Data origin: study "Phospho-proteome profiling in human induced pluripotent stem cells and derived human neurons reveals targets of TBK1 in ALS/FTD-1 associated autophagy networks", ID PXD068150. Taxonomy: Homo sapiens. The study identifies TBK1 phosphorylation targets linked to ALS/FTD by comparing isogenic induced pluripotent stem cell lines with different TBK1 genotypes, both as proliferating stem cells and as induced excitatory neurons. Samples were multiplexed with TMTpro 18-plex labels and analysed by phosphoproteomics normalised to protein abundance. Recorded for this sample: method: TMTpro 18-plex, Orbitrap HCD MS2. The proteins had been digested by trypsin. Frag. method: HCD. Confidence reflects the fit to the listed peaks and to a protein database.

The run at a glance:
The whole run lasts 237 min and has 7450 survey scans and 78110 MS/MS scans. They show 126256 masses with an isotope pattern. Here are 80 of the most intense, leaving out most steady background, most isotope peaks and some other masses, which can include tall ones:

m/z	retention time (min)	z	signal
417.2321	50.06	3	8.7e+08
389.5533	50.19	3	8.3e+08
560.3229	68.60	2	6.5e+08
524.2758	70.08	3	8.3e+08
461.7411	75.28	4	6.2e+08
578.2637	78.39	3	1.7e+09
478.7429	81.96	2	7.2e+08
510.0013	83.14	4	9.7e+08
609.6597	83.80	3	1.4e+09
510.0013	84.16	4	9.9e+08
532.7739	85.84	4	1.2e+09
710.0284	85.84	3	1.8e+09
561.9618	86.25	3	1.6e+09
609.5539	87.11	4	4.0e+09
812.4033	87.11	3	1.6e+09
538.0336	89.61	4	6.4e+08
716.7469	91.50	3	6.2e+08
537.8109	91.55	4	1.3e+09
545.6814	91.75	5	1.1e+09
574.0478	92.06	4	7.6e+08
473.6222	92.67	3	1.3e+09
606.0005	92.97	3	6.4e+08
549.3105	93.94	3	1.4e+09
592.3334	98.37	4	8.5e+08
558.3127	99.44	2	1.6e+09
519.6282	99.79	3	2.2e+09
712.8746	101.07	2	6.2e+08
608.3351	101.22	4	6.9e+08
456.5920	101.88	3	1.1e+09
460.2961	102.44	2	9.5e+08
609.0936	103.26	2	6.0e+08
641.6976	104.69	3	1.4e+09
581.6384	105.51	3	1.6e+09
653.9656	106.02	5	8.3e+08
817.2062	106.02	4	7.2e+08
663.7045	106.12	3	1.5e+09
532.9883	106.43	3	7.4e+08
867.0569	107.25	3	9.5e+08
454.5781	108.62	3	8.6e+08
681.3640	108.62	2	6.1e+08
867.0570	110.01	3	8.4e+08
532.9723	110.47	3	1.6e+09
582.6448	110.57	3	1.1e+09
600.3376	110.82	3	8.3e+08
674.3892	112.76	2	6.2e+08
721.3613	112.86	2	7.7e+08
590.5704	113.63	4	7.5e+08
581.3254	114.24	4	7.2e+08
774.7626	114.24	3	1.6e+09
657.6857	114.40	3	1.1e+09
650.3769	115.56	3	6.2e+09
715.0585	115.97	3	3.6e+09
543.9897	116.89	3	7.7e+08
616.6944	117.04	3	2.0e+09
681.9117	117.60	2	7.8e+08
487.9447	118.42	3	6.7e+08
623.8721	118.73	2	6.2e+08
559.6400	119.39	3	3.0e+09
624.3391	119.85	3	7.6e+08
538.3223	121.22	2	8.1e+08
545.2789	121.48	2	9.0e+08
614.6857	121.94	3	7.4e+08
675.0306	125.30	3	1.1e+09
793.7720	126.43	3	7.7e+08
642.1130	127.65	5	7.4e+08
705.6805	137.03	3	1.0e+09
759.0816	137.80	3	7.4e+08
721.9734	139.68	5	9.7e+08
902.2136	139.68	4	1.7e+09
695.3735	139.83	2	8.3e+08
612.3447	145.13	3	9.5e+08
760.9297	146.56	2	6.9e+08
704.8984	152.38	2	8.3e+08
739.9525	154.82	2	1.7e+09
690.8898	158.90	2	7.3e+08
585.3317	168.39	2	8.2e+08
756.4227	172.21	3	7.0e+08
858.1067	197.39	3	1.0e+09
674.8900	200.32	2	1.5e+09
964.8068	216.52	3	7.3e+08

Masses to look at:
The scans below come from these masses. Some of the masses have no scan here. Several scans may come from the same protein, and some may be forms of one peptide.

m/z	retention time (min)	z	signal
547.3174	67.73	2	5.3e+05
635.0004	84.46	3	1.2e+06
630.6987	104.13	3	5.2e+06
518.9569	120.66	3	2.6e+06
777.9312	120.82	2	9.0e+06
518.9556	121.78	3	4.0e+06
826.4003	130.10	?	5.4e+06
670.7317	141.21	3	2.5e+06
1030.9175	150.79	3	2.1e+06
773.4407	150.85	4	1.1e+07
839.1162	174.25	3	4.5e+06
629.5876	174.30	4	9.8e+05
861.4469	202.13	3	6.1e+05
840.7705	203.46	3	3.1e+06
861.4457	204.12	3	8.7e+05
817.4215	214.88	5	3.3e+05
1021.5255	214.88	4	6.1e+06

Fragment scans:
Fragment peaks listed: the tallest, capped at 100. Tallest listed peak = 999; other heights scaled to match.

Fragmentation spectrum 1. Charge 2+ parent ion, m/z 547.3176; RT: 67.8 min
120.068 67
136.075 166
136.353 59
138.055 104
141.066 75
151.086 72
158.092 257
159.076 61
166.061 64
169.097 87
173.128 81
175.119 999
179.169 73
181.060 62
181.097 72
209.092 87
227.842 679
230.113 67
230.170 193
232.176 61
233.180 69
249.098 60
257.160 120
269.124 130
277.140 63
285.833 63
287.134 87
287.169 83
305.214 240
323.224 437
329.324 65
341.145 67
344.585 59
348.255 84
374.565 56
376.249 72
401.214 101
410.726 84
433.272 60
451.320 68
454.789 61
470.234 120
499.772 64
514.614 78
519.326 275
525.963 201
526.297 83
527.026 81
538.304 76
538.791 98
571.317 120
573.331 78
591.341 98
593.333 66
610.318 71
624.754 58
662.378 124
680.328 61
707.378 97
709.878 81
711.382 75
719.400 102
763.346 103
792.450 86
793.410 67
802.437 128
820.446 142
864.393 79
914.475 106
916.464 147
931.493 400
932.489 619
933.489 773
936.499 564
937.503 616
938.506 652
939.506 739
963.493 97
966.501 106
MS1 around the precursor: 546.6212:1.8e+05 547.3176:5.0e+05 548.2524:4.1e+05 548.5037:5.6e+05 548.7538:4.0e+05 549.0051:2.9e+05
Peptide: (tmtpro)-AQSAGTVR
Confidence: fairly high, 85%
Also possible: none of these (very low, 15%)
From: Isoform 5 of Calpastatin (CAST, P20810-5) (or a close relative)
Marked peaks:
y1-NH3: 158.09
y1: 175.12
y2-NH3: 257.16
whole tag: 305.21
a1: 348.26
b1: 376.25
b3-H2O: 573.33
b3: 591.34
b4: 662.38
b5: 719.40
a6: 792.45
b6-H2O: 802.44
b6: 820.45

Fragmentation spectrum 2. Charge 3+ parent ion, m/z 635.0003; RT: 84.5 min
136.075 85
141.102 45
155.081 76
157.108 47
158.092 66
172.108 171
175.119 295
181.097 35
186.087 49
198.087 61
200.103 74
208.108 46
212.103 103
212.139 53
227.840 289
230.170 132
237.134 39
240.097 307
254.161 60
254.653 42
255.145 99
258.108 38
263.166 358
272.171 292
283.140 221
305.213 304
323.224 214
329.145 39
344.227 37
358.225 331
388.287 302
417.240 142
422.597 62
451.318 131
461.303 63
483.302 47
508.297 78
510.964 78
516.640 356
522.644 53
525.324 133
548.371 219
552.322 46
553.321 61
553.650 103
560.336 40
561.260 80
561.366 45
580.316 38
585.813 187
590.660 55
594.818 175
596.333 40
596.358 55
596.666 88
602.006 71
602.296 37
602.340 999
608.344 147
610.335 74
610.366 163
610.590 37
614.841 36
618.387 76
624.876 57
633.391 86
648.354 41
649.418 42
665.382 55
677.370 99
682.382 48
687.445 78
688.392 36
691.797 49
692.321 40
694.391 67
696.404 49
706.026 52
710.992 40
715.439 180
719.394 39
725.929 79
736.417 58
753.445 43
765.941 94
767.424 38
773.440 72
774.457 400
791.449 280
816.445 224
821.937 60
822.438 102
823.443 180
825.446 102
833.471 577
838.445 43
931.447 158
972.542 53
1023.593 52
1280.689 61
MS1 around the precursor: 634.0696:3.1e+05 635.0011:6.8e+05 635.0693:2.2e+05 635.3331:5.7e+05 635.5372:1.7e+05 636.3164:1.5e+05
Peptide: (ac)-SQPGQK(tmtpro)PAAS(ph)PRPR
Confidence: high, 99%
From: Isoform 5 of Calpastatin (CAST, P20810-5)
Marked peaks:
y1-H2O: 157.11
y1-NH3: 158.09
y1: 175.12
b2-H2O: 240.10
y2-H2O: 254.16
y4-NH3++: 254.65
y2-NH3: 255.15
b2: 258.11
y4++: 263.17
y2: 272.17
int. QPG: 283.14
whole tag: 305.21
y8-H3PO4++: 417.24
y4-NH3: 508.30
y4: 525.32
prec-H3PO4+++: 602.34
int. GQK(tmtpro): 618.39
y9-H3PO4++: 633.39
y6-H3PO4: 665.38
y9++: 682.38
y5: 692.32
int. PGQK(tmtpro): 715.44
y11-H3PO4++: 725.93
y7-H3PO4: 736.42
b12-H3PO4++: 767.42
y12-H3PO4++: 774.46
y12++: 823.44
y8-H3PO4: 833.47
y8: 931.45
b6: 972.54
b10-H3PO4: 1280.69

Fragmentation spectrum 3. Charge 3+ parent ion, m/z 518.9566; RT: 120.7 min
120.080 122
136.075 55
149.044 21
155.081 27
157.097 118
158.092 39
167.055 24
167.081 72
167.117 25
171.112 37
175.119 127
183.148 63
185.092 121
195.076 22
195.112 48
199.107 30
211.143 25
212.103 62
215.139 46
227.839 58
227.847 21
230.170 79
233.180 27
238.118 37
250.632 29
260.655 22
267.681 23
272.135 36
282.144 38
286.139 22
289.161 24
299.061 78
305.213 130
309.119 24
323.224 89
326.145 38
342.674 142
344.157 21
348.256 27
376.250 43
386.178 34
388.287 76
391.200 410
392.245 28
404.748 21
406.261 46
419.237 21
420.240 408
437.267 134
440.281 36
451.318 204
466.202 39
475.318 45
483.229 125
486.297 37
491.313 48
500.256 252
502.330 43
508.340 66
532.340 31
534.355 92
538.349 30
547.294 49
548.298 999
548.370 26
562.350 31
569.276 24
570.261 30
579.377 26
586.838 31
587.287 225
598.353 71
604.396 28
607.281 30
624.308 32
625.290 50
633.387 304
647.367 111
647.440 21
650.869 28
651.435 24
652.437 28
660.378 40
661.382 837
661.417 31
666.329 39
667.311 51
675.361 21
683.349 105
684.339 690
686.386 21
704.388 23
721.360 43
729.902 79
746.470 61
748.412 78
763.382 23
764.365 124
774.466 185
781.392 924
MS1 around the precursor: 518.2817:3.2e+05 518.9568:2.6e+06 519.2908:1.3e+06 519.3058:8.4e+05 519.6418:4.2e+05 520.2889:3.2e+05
Peptide: (tmtpro)-DQLLPPSPNNR
Confidence: high, 99%
From: Collagen alpha-1(VI) chain (COL6A1, P12109)
Marked peaks:
int. PS-CO: 157.10
y1-NH3: 158.09
int. PS-H2O: 167.08
int. PP-CO: 167.12
y1: 175.12
int. LP-CO: 183.15
int. PS: 185.09
int. PP: 195.11
int. LP: 211.14
int. PN: 212.10
y4++: 250.63
y2-NH3: 272.14
int. PPS: 282.14
y2: 289.16
whole tag: 305.21
int. PNN: 326.15
y6++: 342.67
y3-NH3: 386.18
y7++: 391.20
a1: 392.25
b1: 420.24
y4-NH3: 483.23
y4: 500.26
b2: 548.30
y5-H2O: 569.28
y5-NH3: 570.26
y5: 587.29
int. PPSPNN: 607.28
a3: 633.39
b3: 661.38
y6-H2O: 666.33
y6-NH3: 667.31
y6: 684.34
a4: 746.47
y7-H2O: 763.38
y7-NH3: 764.37
b4: 774.47
y7: 781.39

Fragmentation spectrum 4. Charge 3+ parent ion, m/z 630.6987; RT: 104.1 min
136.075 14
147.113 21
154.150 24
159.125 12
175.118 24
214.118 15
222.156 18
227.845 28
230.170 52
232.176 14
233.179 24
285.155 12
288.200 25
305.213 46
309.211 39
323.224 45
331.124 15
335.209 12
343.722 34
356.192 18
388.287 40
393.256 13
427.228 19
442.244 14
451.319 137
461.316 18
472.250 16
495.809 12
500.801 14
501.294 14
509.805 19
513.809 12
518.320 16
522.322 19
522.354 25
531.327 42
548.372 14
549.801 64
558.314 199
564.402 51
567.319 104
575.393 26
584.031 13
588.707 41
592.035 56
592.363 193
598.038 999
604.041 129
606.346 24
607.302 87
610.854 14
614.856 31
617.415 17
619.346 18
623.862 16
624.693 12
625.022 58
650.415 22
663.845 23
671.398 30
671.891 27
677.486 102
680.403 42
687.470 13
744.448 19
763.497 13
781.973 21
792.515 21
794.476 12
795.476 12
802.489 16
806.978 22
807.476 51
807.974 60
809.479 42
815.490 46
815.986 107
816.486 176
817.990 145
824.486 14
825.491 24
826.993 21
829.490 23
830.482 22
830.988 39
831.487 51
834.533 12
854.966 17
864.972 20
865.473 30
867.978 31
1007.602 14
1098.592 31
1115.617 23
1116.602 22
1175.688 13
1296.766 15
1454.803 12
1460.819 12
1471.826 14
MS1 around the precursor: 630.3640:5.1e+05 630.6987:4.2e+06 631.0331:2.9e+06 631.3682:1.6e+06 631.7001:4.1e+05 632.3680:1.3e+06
Peptide: (tmtpro)-RRS(ph)VSQDLIK(tmtpro)
Confidence: high, 99%
From: LIM and calponin homology domains-containing protein 1 (LIMCH1, Q9UPQ0)
Marked peaks:
whole tag: 305.21
b2++: 309.21
int. SQD: 331.12
b3-H3PO4++: 343.72
b4-H3PO4++: 393.26
b4++: 442.24
y1: 451.32
b1: 461.32
b6-H3PO4++: 500.80
b7-H3PO4++: 558.31
y2: 564.40
prec-H3PO4+++: 598.04
b7++: 607.30
b8-H3PO4++: 614.86
b2: 617.42
prec-H2O+++: 624.69
prec-NH3+++: 625.02
b8++: 663.85
b9-H3PO4++: 671.40
y3: 677.49
y4: 792.52
b4-H2O: 865.47
y6: 1007.60
b7-H3PO4: 1115.62
y8-H3PO4: 1175.69

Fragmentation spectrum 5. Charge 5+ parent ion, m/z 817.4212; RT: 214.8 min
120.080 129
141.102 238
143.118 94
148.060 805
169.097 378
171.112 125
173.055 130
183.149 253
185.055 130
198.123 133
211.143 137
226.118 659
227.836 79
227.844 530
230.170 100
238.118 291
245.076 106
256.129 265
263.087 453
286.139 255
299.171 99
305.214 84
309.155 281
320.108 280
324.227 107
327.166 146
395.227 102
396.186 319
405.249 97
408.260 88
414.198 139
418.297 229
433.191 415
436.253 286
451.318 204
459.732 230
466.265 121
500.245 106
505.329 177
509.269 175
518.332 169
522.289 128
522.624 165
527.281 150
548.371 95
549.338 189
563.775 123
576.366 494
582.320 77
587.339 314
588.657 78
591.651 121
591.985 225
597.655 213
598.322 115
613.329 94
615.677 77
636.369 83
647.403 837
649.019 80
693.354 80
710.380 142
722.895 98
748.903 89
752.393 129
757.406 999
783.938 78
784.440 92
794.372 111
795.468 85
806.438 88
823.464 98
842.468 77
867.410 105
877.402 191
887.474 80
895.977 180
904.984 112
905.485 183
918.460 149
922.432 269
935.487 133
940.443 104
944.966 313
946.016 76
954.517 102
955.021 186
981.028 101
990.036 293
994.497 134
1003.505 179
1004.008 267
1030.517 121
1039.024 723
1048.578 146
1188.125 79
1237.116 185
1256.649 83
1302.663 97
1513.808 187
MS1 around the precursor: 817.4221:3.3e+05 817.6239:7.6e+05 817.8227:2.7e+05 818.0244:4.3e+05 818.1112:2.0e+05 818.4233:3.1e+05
Peptide: (tmtpro)-LSAAPC(cam)IRPSSS(ph)PPTVAPASASLPQPILSNQGILGDE
Confidence: medium, 80%
Also possible: (tmtpro)-LSAAPC(cam)IRPSS(ph)SPPTVAPASASLPQPILSNQGILGDE (very low, 5%); none of these (very low, 15%)
From: Isoform 4 of Nischarin (NISCH, Q9Y2I1-4)
Marked peaks under the best match:
y1: 148.06
int. PAS-H2O: 238.12
y2-H2O: 245.08
int. PAS: 256.13
y2: 263.09
int. LGD: 286.14
int. QGI: 299.17
whole tag: 305.21
y3: 320.11
int. PIL: 324.23
int. SAAP: 327.17
int. PPTV: 395.23
int. PASAS: 414.20
b1: 418.30
y4: 433.19
int. LPQP: 436.25
int. PPTVA: 466.27
b2: 505.33
int. PASASL: 527.28
a3: 548.37
int. PQPIL: 549.34
b3: 576.37
b8++: 587.34
int. PQPILS: 636.37
b4: 647.40
b11++: 722.90
b12-H3PO4++: 757.41
b15-H3PO4++: 904.98
b15-H3PO4++ isotope: 905.49
b15-H2O++: 944.97
b16-H3PO4++: 954.52
b16-H3PO4++ isotope: 955.02
b17-H3PO4++: 990.04
b16-H2O++: 994.50
b16++: 1003.51
b16++ isotope: 1004.01
b17-NH3++: 1030.52
b17++: 1039.02
b22-NH3++: 1237.12
b12-H3PO4: 1513.81

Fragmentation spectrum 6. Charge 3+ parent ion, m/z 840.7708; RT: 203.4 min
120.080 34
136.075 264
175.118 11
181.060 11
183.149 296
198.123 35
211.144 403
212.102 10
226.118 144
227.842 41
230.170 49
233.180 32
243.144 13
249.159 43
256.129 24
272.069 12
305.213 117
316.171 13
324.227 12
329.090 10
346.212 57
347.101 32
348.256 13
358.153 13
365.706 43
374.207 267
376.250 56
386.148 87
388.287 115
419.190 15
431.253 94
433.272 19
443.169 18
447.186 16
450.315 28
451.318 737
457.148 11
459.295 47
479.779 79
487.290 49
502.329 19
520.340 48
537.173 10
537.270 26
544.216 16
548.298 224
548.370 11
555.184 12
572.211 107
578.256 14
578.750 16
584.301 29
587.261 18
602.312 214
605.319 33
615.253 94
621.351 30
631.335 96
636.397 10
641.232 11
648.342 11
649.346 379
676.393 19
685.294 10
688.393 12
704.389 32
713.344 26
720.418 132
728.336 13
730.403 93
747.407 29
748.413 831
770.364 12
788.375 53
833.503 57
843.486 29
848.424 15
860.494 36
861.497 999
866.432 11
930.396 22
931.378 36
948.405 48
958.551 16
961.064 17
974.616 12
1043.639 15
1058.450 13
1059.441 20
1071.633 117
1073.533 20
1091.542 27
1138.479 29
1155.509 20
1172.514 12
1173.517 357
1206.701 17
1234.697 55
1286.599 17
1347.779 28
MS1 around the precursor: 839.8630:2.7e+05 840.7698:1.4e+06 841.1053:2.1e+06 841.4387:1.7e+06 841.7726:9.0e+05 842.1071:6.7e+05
Peptide: (tmtpro)-AGDTVIPLYIPQC(cam)GEC(triox)K(tmtpro)
Confidence: fairly high, 90%
From: Alcohol dehydrogenase class-3 (ADH5, P11766)
Marked peaks:
immonium Y: 136.08
int. IP-CO: 183.15
int. PQ-CO: 198.12
int. IP: 211.14
int. PQ: 226.12
whole tag: 305.21
int. IPL: 324.23
int. C(cam)GE-H2O: 329.09
int. C(cam)GE: 347.10
a1: 348.26
int. PLY: 374.21
b1: 376.25
int. PQC(cam): 386.15
b2: 433.27
int. PQC(cam)G: 443.17
y1: 451.32
int. IPLY: 487.29
b3: 548.30
int. PQC(cam)GE: 572.21
y7-H2O++: 578.26
y7-NH3++: 578.75
y2-H2O: 584.30
y7++: 587.26
y2: 602.31
a4: 621.35
b4-H2O: 631.34
b4: 649.35
y3-H2O: 713.34
a5: 720.42
b5-H2O: 730.40
b5: 748.41
y4-H2O: 770.36
y4: 788.38
a6: 833.50
b6-H2O: 843.49
b6: 861.50
y5-H2O: 930.40
y5-NH3: 931.38
y5: 948.41
b7: 958.55
a8: 1043.64
y6-H2O: 1058.45
y6-NH3: 1059.44
b8: 1071.63
y7-H2O: 1155.51
y7: 1173.52
a9: 1206.70
b9: 1234.70
y8: 1286.60
b10: 1347.78

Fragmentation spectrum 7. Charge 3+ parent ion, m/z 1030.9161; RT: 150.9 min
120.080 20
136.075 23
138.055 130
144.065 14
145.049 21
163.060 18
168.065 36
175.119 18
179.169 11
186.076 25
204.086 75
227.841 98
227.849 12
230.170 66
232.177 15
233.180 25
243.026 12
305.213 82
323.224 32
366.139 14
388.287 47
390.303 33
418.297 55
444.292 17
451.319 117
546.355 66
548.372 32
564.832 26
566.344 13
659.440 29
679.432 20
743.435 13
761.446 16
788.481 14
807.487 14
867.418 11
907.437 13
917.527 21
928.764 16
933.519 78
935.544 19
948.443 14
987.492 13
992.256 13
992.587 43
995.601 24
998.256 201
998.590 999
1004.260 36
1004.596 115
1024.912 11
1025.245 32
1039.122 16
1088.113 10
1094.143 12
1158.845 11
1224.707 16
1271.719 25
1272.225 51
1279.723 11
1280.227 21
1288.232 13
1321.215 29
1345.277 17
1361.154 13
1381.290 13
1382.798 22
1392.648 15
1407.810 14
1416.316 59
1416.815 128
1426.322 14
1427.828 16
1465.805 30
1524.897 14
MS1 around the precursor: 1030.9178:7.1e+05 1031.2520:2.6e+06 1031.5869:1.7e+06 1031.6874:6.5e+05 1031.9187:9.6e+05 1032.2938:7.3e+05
Peptide: (tmtpro)-LQIEESSK(tmtpro)PVRLS(ph)QQLDK(tmtpro)
Confidence: low, 40%
Also possible: (tmtpro)-LQIEES(ph)SK(tmtpro)PVRLSQQLDK(tmtpro) (very low, 30%); (tmtpro)-LQIEESS(ph)K(tmtpro)PVRLSQQLDK(tmtpro) (very low, 25%)
From: General transcription factor IIF subunit 2 (GTF2F2, P13984)
Marked peaks under the best match:
whole tag: 305.21
a1: 390.30
b1: 418.30
y1: 451.32
b2: 546.36
y2: 566.34
b3: 659.44
y3: 679.43
b4: 788.48
y4: 807.49
b5: 917.53
y5: 935.54
prec-H3PO4+++: 998.26
prec-H2O+++: 1024.91
prec-NH3+++: 1025.25
b17-H3PO4++: 1271.72
b17-H3PO4++ isotope: 1272.23
y17-H3PO4++: 1288.23

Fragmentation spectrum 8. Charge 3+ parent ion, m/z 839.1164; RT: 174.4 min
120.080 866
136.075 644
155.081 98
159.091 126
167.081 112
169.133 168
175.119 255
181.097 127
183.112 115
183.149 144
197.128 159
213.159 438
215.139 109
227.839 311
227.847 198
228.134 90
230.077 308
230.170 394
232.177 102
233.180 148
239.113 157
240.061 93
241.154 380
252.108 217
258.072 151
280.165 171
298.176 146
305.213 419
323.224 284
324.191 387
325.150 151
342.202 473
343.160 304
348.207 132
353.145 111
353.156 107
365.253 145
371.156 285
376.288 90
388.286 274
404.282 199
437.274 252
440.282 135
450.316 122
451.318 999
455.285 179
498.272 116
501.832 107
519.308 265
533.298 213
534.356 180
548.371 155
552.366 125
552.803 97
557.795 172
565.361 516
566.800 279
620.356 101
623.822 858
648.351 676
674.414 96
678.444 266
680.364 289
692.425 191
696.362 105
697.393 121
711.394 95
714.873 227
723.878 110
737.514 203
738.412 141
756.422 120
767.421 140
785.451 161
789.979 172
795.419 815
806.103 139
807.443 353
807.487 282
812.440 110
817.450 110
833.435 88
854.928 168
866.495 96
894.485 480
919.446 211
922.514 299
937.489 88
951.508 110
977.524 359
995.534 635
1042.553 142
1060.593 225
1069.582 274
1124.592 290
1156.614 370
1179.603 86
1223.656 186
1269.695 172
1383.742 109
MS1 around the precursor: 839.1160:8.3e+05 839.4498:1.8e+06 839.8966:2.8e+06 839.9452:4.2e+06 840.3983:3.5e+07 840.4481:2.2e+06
Peptide: (tmtpro)-VDEFVTHNLSFDEINK(tmtpro)
Confidence: high, 99%
From: Alcohol dehydrogenase class-3 (ADH5, P11766)
Marked peaks:
immonium F: 120.08
int. NL: 228.13
int. TH: 239.11
int. HN: 252.11
whole tag: 305.21
int. THN: 353.16
a1: 376.29
b1: 404.28
y1: 451.32
b2: 519.31
b7-H2O++: 557.80
y2: 565.36
b7++: 566.80
a3: 620.36
b8++: 623.82
b3: 648.35
y3: 678.44
b9++: 680.36
b10-H2O++: 714.87
b10++: 723.88
a4: 767.42
b4: 795.42
y4: 807.49
prec-NH3+++: 833.44
b12++: 854.93
a5: 866.50
b5: 894.49
b13++: 919.45
y5: 922.51
b6-H2O: 977.52
b6: 995.53
y6: 1069.58
y7: 1156.61
y8: 1269.70
y9: 1383.74

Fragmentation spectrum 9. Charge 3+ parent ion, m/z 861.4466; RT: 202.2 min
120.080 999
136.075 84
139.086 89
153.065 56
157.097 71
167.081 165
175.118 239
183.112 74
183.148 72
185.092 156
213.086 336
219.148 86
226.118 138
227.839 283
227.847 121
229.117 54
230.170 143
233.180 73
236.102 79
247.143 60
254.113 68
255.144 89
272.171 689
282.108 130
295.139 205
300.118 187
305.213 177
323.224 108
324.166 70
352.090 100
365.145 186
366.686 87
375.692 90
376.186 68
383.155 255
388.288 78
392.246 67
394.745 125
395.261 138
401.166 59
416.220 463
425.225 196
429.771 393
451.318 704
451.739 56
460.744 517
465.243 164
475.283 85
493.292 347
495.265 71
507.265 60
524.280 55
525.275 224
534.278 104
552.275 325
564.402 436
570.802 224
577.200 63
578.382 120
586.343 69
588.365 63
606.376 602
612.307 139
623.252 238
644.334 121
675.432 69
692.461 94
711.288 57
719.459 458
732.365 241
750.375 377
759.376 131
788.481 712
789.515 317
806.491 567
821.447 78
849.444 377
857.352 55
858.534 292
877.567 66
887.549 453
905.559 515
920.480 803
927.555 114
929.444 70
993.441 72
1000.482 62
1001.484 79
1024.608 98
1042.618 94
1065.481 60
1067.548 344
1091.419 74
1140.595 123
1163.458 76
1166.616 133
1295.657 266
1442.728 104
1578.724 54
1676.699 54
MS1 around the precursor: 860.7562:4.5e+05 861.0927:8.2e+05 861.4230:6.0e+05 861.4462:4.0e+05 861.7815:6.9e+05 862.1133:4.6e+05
Peptide: (tmtpro)-C(cam)SPTVAFVEFPSS(ph)PQLK(tmtpro)
Confidence: fairly high, 95%
From: LIM and calponin homology domains-containing protein 1 (LIMCH1, Q9UPQ0)
Marked peaks:
immonium F: 120.08
whole tag: 305.21
int. PSS(ph): 352.09
int. FVE: 376.19
y4++: 395.26
y5-H3PO4++: 429.77
y1: 451.32
b1: 465.24
a2: 524.28
b2: 552.28
y2: 564.40
y7++: 570.80
int. PSS(ph)PQ: 577.20
y8++: 644.33
y3-NH3: 675.43
y3: 692.46
b4-H2O: 732.37
b4: 750.38
y4: 789.52
a5: 821.45
b5: 849.44
y5-H3PO4: 858.53
b6: 920.48
y7-H3PO4: 1042.62
b7: 1067.55
y7: 1140.60
b8: 1166.62
b9: 1295.66
b10: 1442.73

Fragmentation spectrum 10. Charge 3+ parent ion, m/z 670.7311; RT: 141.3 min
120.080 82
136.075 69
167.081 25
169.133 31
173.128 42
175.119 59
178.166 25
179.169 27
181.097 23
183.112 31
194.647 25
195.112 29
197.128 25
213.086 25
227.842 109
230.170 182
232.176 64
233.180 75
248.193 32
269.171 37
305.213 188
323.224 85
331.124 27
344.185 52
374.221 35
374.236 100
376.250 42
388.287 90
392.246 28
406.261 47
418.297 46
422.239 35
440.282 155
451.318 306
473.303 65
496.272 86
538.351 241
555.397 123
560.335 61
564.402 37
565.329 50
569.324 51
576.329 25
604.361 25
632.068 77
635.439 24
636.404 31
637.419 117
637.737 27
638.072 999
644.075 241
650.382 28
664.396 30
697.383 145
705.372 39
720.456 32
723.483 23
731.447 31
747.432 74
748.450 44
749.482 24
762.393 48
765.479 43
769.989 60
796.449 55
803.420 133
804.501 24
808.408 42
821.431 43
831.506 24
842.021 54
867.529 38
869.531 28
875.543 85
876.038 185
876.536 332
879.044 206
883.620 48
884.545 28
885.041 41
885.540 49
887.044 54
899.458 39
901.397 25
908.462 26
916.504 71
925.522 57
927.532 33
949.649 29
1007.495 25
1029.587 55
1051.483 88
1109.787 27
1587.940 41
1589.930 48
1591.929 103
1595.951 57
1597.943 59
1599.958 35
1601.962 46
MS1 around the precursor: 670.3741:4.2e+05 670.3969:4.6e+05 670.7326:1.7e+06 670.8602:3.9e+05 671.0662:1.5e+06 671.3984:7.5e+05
Peptide: (tmtpro)-S(ph)VSQDLIK(tmtpro)K(tmtpro)
Confidence: medium, 75%
Also possible: (tmtpro)-SVS(ph)QDLIK(tmtpro)K(tmtpro) (very low, 25%)
From: LIM and calponin homology domains-containing protein 1 (LIMCH1, Q9UPQ0)
Marked peaks under the best match:
whole tag: 305.21
int. SQD: 331.12
y1: 451.32
b2-H3PO4: 473.30
y4++: 555.40
b3-H3PO4: 560.34
prec-H3PO4+++: 638.07
y7++: 720.46
b8-H3PO4++: 731.45
y8++: 769.99
b5-H3PO4: 803.42
y2: 883.62
b5: 901.40
b6-H3PO4: 916.50
b7-H3PO4: 1029.59
y4: 1109.79

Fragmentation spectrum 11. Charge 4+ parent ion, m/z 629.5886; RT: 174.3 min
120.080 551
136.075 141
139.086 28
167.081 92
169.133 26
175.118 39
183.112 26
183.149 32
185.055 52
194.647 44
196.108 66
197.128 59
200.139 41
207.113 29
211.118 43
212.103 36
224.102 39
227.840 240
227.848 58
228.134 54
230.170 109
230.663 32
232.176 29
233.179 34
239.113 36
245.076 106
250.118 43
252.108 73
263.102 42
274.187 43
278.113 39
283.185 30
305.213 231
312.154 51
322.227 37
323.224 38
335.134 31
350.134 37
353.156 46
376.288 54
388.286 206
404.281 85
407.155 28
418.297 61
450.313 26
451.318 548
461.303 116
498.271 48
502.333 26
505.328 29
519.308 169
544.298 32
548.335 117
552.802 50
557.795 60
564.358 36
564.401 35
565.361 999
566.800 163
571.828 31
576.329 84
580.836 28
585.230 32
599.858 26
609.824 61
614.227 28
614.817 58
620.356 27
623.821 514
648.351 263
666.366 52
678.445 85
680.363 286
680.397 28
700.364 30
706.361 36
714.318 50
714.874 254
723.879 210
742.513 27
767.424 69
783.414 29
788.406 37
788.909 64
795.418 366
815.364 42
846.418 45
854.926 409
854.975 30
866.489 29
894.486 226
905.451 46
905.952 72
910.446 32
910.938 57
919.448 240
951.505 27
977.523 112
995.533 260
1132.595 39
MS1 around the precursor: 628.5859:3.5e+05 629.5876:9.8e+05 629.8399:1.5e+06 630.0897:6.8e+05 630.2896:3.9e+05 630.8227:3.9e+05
The same neutral mass as scan 8, at another charge and at about the same time. The peaks in common include scan 8's b8++, b9++, b10++, b12++, b13++, y1, y2 and y3.
Peptide: (tmtpro)-VDEFVTHNLSFDEINK(tmtpro)
Confidence: high, 99%
From: Alcohol dehydrogenase class-3 (ADH5, P11766)
Marked peaks:
immonium F: 120.08
int. NL-CO: 200.14
int. TH-CO: 211.12
int. NL: 228.13
int. TH: 239.11
int. DE: 245.08
int. HN: 252.11
int. FD: 263.10
y2++: 283.19
whole tag: 305.21
int. SFD: 350.13
int. THN: 353.16
a1: 376.29
b1: 404.28
y1: 451.32
b2: 519.31
y2-NH3: 548.34
b7-H2O++: 557.80
y2: 565.36
b7++: 566.80
b8-H2O++: 614.82
a3: 620.36
b8++: 623.82
b3: 648.35
y3: 678.45
b9++: 680.36
b10-H2O++: 714.87
b10++: 723.88
a4: 767.42
b11-H2O++: 788.41
b11-H2O++ isotope: 788.91
b4: 795.42
b12-NH3++: 846.42
b12++: 854.93
a5: 866.49
b5: 894.49
b13-H2O++: 910.45
b13-NH3++: 910.94
b13++: 919.45
b6-H2O: 977.52
b6: 995.53
b7: 1132.60

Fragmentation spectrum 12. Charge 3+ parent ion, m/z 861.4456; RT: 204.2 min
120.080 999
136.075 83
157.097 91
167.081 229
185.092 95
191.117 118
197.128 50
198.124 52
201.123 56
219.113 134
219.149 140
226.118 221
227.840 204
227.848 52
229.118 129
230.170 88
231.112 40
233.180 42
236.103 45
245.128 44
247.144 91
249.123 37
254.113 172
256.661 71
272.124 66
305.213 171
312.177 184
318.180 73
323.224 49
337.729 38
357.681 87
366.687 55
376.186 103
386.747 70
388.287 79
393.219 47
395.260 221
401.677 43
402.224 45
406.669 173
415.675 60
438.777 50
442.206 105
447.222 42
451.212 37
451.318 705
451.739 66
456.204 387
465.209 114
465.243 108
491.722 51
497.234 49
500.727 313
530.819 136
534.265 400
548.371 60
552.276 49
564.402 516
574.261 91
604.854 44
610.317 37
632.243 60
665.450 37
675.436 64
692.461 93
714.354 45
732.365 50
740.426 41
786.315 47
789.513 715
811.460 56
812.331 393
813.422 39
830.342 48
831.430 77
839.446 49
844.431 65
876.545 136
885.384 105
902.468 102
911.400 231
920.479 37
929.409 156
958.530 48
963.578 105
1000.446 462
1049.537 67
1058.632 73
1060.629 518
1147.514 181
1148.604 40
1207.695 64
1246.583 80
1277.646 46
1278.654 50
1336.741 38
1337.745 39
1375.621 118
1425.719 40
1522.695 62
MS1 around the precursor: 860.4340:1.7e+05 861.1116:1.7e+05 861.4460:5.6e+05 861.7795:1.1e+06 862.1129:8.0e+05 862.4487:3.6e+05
The same precursor as scan 9, but 2 min later. A modification may sit on another residue here, which would move the fragments between the two sites. Shared peaks include that scan's b1, y1, y2, y3, y4 and y4++.
Peptide: (tmtpro)-C(cam)S(ph)PTVAFVEFPSSPQLK(tmtpro)
Confidence: high, 99%
From: LIM and calponin homology domains-containing protein 1 (LIMCH1, Q9UPQ0)
Marked peaks:
immonium F: 120.08
int. PS-CO: 157.10
int. PS-H2O: 167.08
int. PS: 185.09
int. AF-CO: 191.12
int. PQ-CO: 198.12
int. TV: 201.12
int. AF: 219.11
int. FV-CO: 219.15
int. PQ: 226.12
int. VE: 229.12
int. FP: 245.13
int. FV: 247.14
int. PSS-H2O: 254.11
int. PSS: 272.12
whole tag: 305.21
int. VAF: 318.18
int. FVE: 376.19
y4-NH3++: 386.75
y4++: 395.26
y5++: 438.78
int. AFVE: 447.22
y1: 451.32
b1: 465.24
int. PSSPQ: 497.23
y7++: 530.82
b2-H3PO4: 534.27
y2: 564.40
int. PSSPQL: 610.32
b2: 632.24
y3-NH3: 675.44
y3: 692.46
b4-H3PO4: 732.37
y4: 789.51
b4-H2O: 812.33
b4: 830.34
b5-H3PO4: 831.43
y5: 876.55
b6-H3PO4: 902.47
b5-H2O: 911.40
b5: 929.41
y6: 963.58
b6: 1000.45
b7-H3PO4: 1049.54
y7: 1060.63
b7: 1147.51
b8-H3PO4: 1148.60
y8: 1207.70
b8: 1246.58
b9-H3PO4: 1277.65
b9-H3PO4 isotope: 1278.65
y9: 1336.74
y9 isotope: 1337.75
b9: 1375.62
b10: 1522.70

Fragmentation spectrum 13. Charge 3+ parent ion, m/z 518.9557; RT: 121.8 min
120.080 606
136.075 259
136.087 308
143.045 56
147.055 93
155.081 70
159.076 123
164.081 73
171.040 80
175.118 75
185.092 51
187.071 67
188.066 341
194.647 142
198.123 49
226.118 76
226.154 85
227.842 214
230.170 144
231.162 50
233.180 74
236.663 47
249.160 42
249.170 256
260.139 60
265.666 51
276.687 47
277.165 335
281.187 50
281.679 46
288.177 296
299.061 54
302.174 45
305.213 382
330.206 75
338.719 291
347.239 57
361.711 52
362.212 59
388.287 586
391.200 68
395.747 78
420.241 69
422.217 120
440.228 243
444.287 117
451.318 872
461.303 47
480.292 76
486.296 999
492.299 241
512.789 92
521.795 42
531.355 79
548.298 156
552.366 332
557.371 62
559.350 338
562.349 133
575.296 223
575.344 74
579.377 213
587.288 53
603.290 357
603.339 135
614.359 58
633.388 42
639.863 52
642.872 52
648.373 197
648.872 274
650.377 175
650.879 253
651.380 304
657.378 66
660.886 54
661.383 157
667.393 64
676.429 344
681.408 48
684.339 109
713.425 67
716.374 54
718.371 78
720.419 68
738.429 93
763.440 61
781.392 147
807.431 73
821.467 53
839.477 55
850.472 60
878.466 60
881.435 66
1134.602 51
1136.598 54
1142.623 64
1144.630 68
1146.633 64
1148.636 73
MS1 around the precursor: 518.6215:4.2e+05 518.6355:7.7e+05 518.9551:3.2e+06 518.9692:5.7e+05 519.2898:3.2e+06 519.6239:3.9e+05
The same precursor as scan 3. The peaks in common include that scan's b1, b2, b3, y1, y5, y6, y7 and y7++.
Peptide: (tmtpro)-DQLLPPSPNNR
Confidence: fairly high, 90%
From: Collagen alpha-1(VI) chain (COL6A1, P12109)
Marked peaks:
y1: 175.12
whole tag: 305.21
y7++: 391.20
b1: 420.24
b2: 548.30
y5: 587.29
a3: 633.39
b3: 661.38
y6: 684.34
y7: 781.39

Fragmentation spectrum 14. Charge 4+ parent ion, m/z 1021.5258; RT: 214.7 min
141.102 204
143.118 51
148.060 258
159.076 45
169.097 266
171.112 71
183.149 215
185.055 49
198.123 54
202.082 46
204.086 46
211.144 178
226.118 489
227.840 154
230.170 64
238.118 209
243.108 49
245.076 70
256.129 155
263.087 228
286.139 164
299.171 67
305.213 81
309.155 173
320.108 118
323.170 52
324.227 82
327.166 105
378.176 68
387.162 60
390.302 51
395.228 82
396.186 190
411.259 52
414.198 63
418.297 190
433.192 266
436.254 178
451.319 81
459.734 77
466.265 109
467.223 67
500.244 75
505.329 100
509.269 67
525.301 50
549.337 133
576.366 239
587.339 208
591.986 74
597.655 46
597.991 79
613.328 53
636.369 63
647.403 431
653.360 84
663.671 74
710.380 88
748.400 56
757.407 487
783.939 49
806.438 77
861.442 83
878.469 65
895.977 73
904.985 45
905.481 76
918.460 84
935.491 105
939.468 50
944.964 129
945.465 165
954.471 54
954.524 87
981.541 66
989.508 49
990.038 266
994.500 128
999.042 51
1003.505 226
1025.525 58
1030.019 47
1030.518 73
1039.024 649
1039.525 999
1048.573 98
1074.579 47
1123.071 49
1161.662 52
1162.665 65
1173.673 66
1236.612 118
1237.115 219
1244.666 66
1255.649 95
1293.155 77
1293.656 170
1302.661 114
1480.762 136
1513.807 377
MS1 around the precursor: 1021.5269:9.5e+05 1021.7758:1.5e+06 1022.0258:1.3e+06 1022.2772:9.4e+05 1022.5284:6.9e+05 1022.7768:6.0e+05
Peptide: (tmtpro)-LSAAPC(cam)IRPSSS(ph)PPTVAPASASLPQPILSNQGILGDE
Confidence: low, 60%
Also possible: (tmtpro)-LSAAPC(cam)IRPSS(ph)SPPTVAPASASLPQPILSNQGILGDE (very low, 15%); (tmtpro)-LSAAPC(cam)IRPS(ph)SSPPTVAPASASLPQPILSNQGILGDE (very low, 10%)
From: Isoform 4 of Nischarin (NISCH, Q9Y2I1-4)
Marked peaks under the best match:
int. AP-CO: 141.10
int. VA-CO: 143.12
y1: 148.06
int. SA: 159.08
int. AP: 169.10
int. VA: 171.11
int. LP-CO: 183.15
int. PQ-CO: 198.12
int. SN: 202.08
int. LP: 211.14
int. PQ: 226.12
int. PAS-H2O: 238.12
int. NQ: 243.11
y2-H2O: 245.08
int. PAS: 256.13
y2: 263.09
int. LGD: 286.14
int. QGI: 299.17
whole tag: 305.21
y3: 320.11
int. PQP: 323.17
int. PIL: 324.23
int. SAAP: 327.17
int. SNQG: 387.16
a1: 390.30
int. PPTV: 395.23
int. PILS: 411.26
int. PASAS: 414.20
b1: 418.30
y4: 433.19
int. LPQP: 436.25
int. PPTVA: 466.27
b2: 505.33
int. PILSN: 525.30
int. PQPIL: 549.34
b3: 576.37
b8++: 587.34
int. PQPILS: 636.37
b4: 647.40
int. PILSNQ: 653.36
b12-H3PO4++: 757.41
b15-H3PO4++: 904.99
b15-H3PO4++ isotope: 905.48
b15-H2O++: 944.96
b15-NH3++: 945.47
b16-H3PO4++: 954.52
b17-H3PO4++: 990.04
b16-H2O++: 994.50
b16++: 1003.51
b17-H2O++: 1030.02
b17-NH3++: 1030.52
b17++: 1039.02
b17++ isotope: 1039.53
b19++: 1123.07
b8: 1173.67
b22-H2O++: 1236.61
b22-NH3++: 1237.12
y12: 1255.65
b23-H2O++: 1293.16
b23-NH3++: 1293.66
y14: 1480.76
b12-H3PO4: 1513.81

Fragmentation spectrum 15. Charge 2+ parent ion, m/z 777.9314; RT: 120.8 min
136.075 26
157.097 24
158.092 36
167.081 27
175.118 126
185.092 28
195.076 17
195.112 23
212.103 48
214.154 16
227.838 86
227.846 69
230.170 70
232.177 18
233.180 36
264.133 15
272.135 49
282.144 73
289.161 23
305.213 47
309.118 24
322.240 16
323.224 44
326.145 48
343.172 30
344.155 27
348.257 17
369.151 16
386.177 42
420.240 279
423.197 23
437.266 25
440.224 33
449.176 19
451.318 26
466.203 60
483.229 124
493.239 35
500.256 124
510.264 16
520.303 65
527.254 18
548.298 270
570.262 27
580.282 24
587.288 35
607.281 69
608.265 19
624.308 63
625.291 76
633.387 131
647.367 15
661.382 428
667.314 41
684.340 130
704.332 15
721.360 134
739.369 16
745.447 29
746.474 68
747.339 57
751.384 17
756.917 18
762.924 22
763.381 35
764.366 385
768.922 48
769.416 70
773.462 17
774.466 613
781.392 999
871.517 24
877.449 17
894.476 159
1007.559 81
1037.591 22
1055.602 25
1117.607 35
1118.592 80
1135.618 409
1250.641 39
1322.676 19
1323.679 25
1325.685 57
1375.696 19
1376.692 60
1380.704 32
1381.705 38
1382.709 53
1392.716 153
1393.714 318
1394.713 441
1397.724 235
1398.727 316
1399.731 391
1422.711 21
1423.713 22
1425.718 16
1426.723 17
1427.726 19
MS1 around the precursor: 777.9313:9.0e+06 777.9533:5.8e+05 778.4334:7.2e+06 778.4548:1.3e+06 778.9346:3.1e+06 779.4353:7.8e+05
The same neutral mass as scan 3, at another charge and at about the same time. The peaks in common include that scan's b3, b4, y1, y2, y4, y5, y6 and y7.
Peptide: (tmtpro)-DQLLPPSPNNR
Confidence: high, 99%
From: Collagen alpha-1(VI) chain (COL6A1, P12109)
Marked peaks:
int. PS-CO: 157.10
y1-NH3: 158.09
int. PS-H2O: 167.08
y1: 175.12
int. PS: 185.09
int. PP: 195.11
int. PN: 212.10
int. PPS-H2O: 264.13
y2-NH3: 272.14
int. PPS: 282.14
y2: 289.16
whole tag: 305.21
int. PNN: 326.15
y3-NH3: 386.18
b1: 420.24
y4-NH3: 483.23
int. PPSPN: 493.24
y4: 500.26
a2: 520.30
b2: 548.30
y5-NH3: 570.26
y5: 587.29
int. PPSPNN: 607.28
a3: 633.39
b3: 661.38
y6-NH3: 667.31
y6: 684.34
a4: 746.47
y7-H2O: 763.38
y7-NH3: 764.37
prec-H2O++: 768.92
prec-NH3++: 769.42
b4: 774.47
y7: 781.39
b5: 871.52
y8-NH3: 877.45
y8: 894.48
y9: 1007.56
b7-H2O: 1037.59
b7: 1055.60
y10-H2O: 1117.61
y10-NH3: 1118.59
y10: 1135.62

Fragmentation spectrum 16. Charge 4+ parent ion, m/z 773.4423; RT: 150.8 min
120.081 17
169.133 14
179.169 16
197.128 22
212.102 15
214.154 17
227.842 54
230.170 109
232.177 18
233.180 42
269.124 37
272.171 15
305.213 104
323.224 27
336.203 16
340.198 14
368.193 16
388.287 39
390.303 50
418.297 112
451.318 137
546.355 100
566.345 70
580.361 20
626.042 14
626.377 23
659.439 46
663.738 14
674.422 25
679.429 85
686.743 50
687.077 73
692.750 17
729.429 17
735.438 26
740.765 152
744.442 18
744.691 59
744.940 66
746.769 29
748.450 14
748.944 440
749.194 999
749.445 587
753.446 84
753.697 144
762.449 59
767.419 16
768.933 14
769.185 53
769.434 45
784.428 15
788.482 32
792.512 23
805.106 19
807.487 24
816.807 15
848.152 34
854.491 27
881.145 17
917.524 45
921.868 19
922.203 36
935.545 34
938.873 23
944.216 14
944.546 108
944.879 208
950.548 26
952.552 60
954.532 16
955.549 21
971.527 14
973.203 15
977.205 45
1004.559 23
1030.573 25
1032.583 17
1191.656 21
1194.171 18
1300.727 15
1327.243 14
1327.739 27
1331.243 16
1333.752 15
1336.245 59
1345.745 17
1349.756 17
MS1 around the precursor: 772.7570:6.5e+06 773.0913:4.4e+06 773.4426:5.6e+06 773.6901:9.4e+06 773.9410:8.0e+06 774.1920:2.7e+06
Peptide: (tmtpro)-LQIEESSK(tmtpro)PVRLS(ph)QQLDK(tmtpro)
Confidence: fairly high, 90%
Also possible: (tmtpro)-LQIEESS(ph)K(tmtpro)PVRLSQQLDK(tmtpro) (very low, 5%)
From: General transcription factor IIF subunit 2 (GTF2F2, P13984)
Marked peaks under the best match:
whole tag: 305.21
a1: 390.30
b1: 418.30
y1: 451.32
b2: 546.36
y2: 566.35
b11+++: 626.04
b11+++ isotope: 626.38
b3: 659.44
b12+++: 663.74
y3: 679.43
y10-H3PO4++: 735.44
prec-H3PO4++++: 748.94
prec-H3PO4++++ isotope: 749.19
prec-H3PO4++++ 2nd isotope: 749.45
b8-H2O++: 753.45
b8++: 762.45
prec-H2O++++: 768.93
prec-NH3++++: 769.19
prec-NH3++++ isotope: 769.43
y10++: 784.43
b4: 788.48
y4: 807.49
b5: 917.52
y5: 935.55
b6: 1004.56

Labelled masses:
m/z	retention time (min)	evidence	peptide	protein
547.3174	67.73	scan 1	(tmtpro)-AQSAGTVR	CAST (or a close relative)
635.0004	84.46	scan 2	(ac)-SQPGQK(tmtpro)PAAS(ph)PRPR	CAST
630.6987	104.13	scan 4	(tmtpro)-RRS(ph)VSQDLIK(tmtpro)	LIMCH1
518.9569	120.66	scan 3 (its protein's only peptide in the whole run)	(tmtpro)-DQLLPPSPNNR	COL6A1 (rests on one peptide)
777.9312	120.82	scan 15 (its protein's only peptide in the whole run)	(tmtpro)-DQLLPPSPNNR	COL6A1 (rests on one peptide)
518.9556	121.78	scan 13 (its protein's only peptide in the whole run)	(tmtpro)-DQLLPPSPNNR	COL6A1 (rests on one peptide)
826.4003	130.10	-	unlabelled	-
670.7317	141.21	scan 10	(tmtpro)-S(ph)VSQDLIK(tmtpro)K(tmtpro) (site uncertain)	LIMCH1
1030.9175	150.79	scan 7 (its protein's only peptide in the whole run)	(tmtpro)-LQIEESSK(tmtpro)PVRLS(ph)QQLDK(tmtpro) (site uncertain)	GTF2F2 (rests on one peptide)
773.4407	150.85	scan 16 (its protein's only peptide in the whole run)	(tmtpro)-LQIEESSK(tmtpro)PVRLS(ph)QQLDK(tmtpro) (site uncertain)	GTF2F2 (rests on one peptide)
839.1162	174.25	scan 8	(tmtpro)-VDEFVTHNLSFDEINK(tmtpro)	ADH5
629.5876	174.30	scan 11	(tmtpro)-VDEFVTHNLSFDEINK(tmtpro)	ADH5
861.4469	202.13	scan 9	(tmtpro)-C(cam)SPTVAFVEFPSS(ph)PQLK(tmtpro)	LIMCH1
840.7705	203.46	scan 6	(tmtpro)-AGDTVIPLYIPQC(cam)GEC(triox)K(tmtpro)	ADH5
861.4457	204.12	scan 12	(tmtpro)-C(cam)S(ph)PTVAFVEFPSSPQLK(tmtpro)	LIMCH1
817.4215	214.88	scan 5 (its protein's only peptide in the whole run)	(tmtpro)-LSAAPC(cam)IRPSSS(ph)PPTVAPASASLPQPILSNQGILGDE (site uncertain)	NISCH (rests on one peptide)
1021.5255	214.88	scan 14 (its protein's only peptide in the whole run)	(tmtpro)-LSAAPC(cam)IRPSSS(ph)PPTVAPASASLPQPILSNQGILGDE (site uncertain)	NISCH (rests on one peptide)

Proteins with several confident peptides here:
- Scans 1 and 2: 2 peptides of Isoform 5 of Calpastatin (CAST, P20810-5). These scans cover residues 2-15 and 310-317 of its 756 residues. 1 of the peptides could also come from a close relative.
- Scans 4, 9, 10 and 12: 3 peptides of LIM and calponin homology domains-containing protein 1 (LIMCH1, Q9UPQ0). These scans cover residues 375-385 and 669-685 of its 1083 residues.
- Scans 6, 8 and 11: 2 peptides of Alcohol dehydrogenase class-3 (ADH5, P11766). These scans cover residues 85-101 and 342-357 of its 374 residues.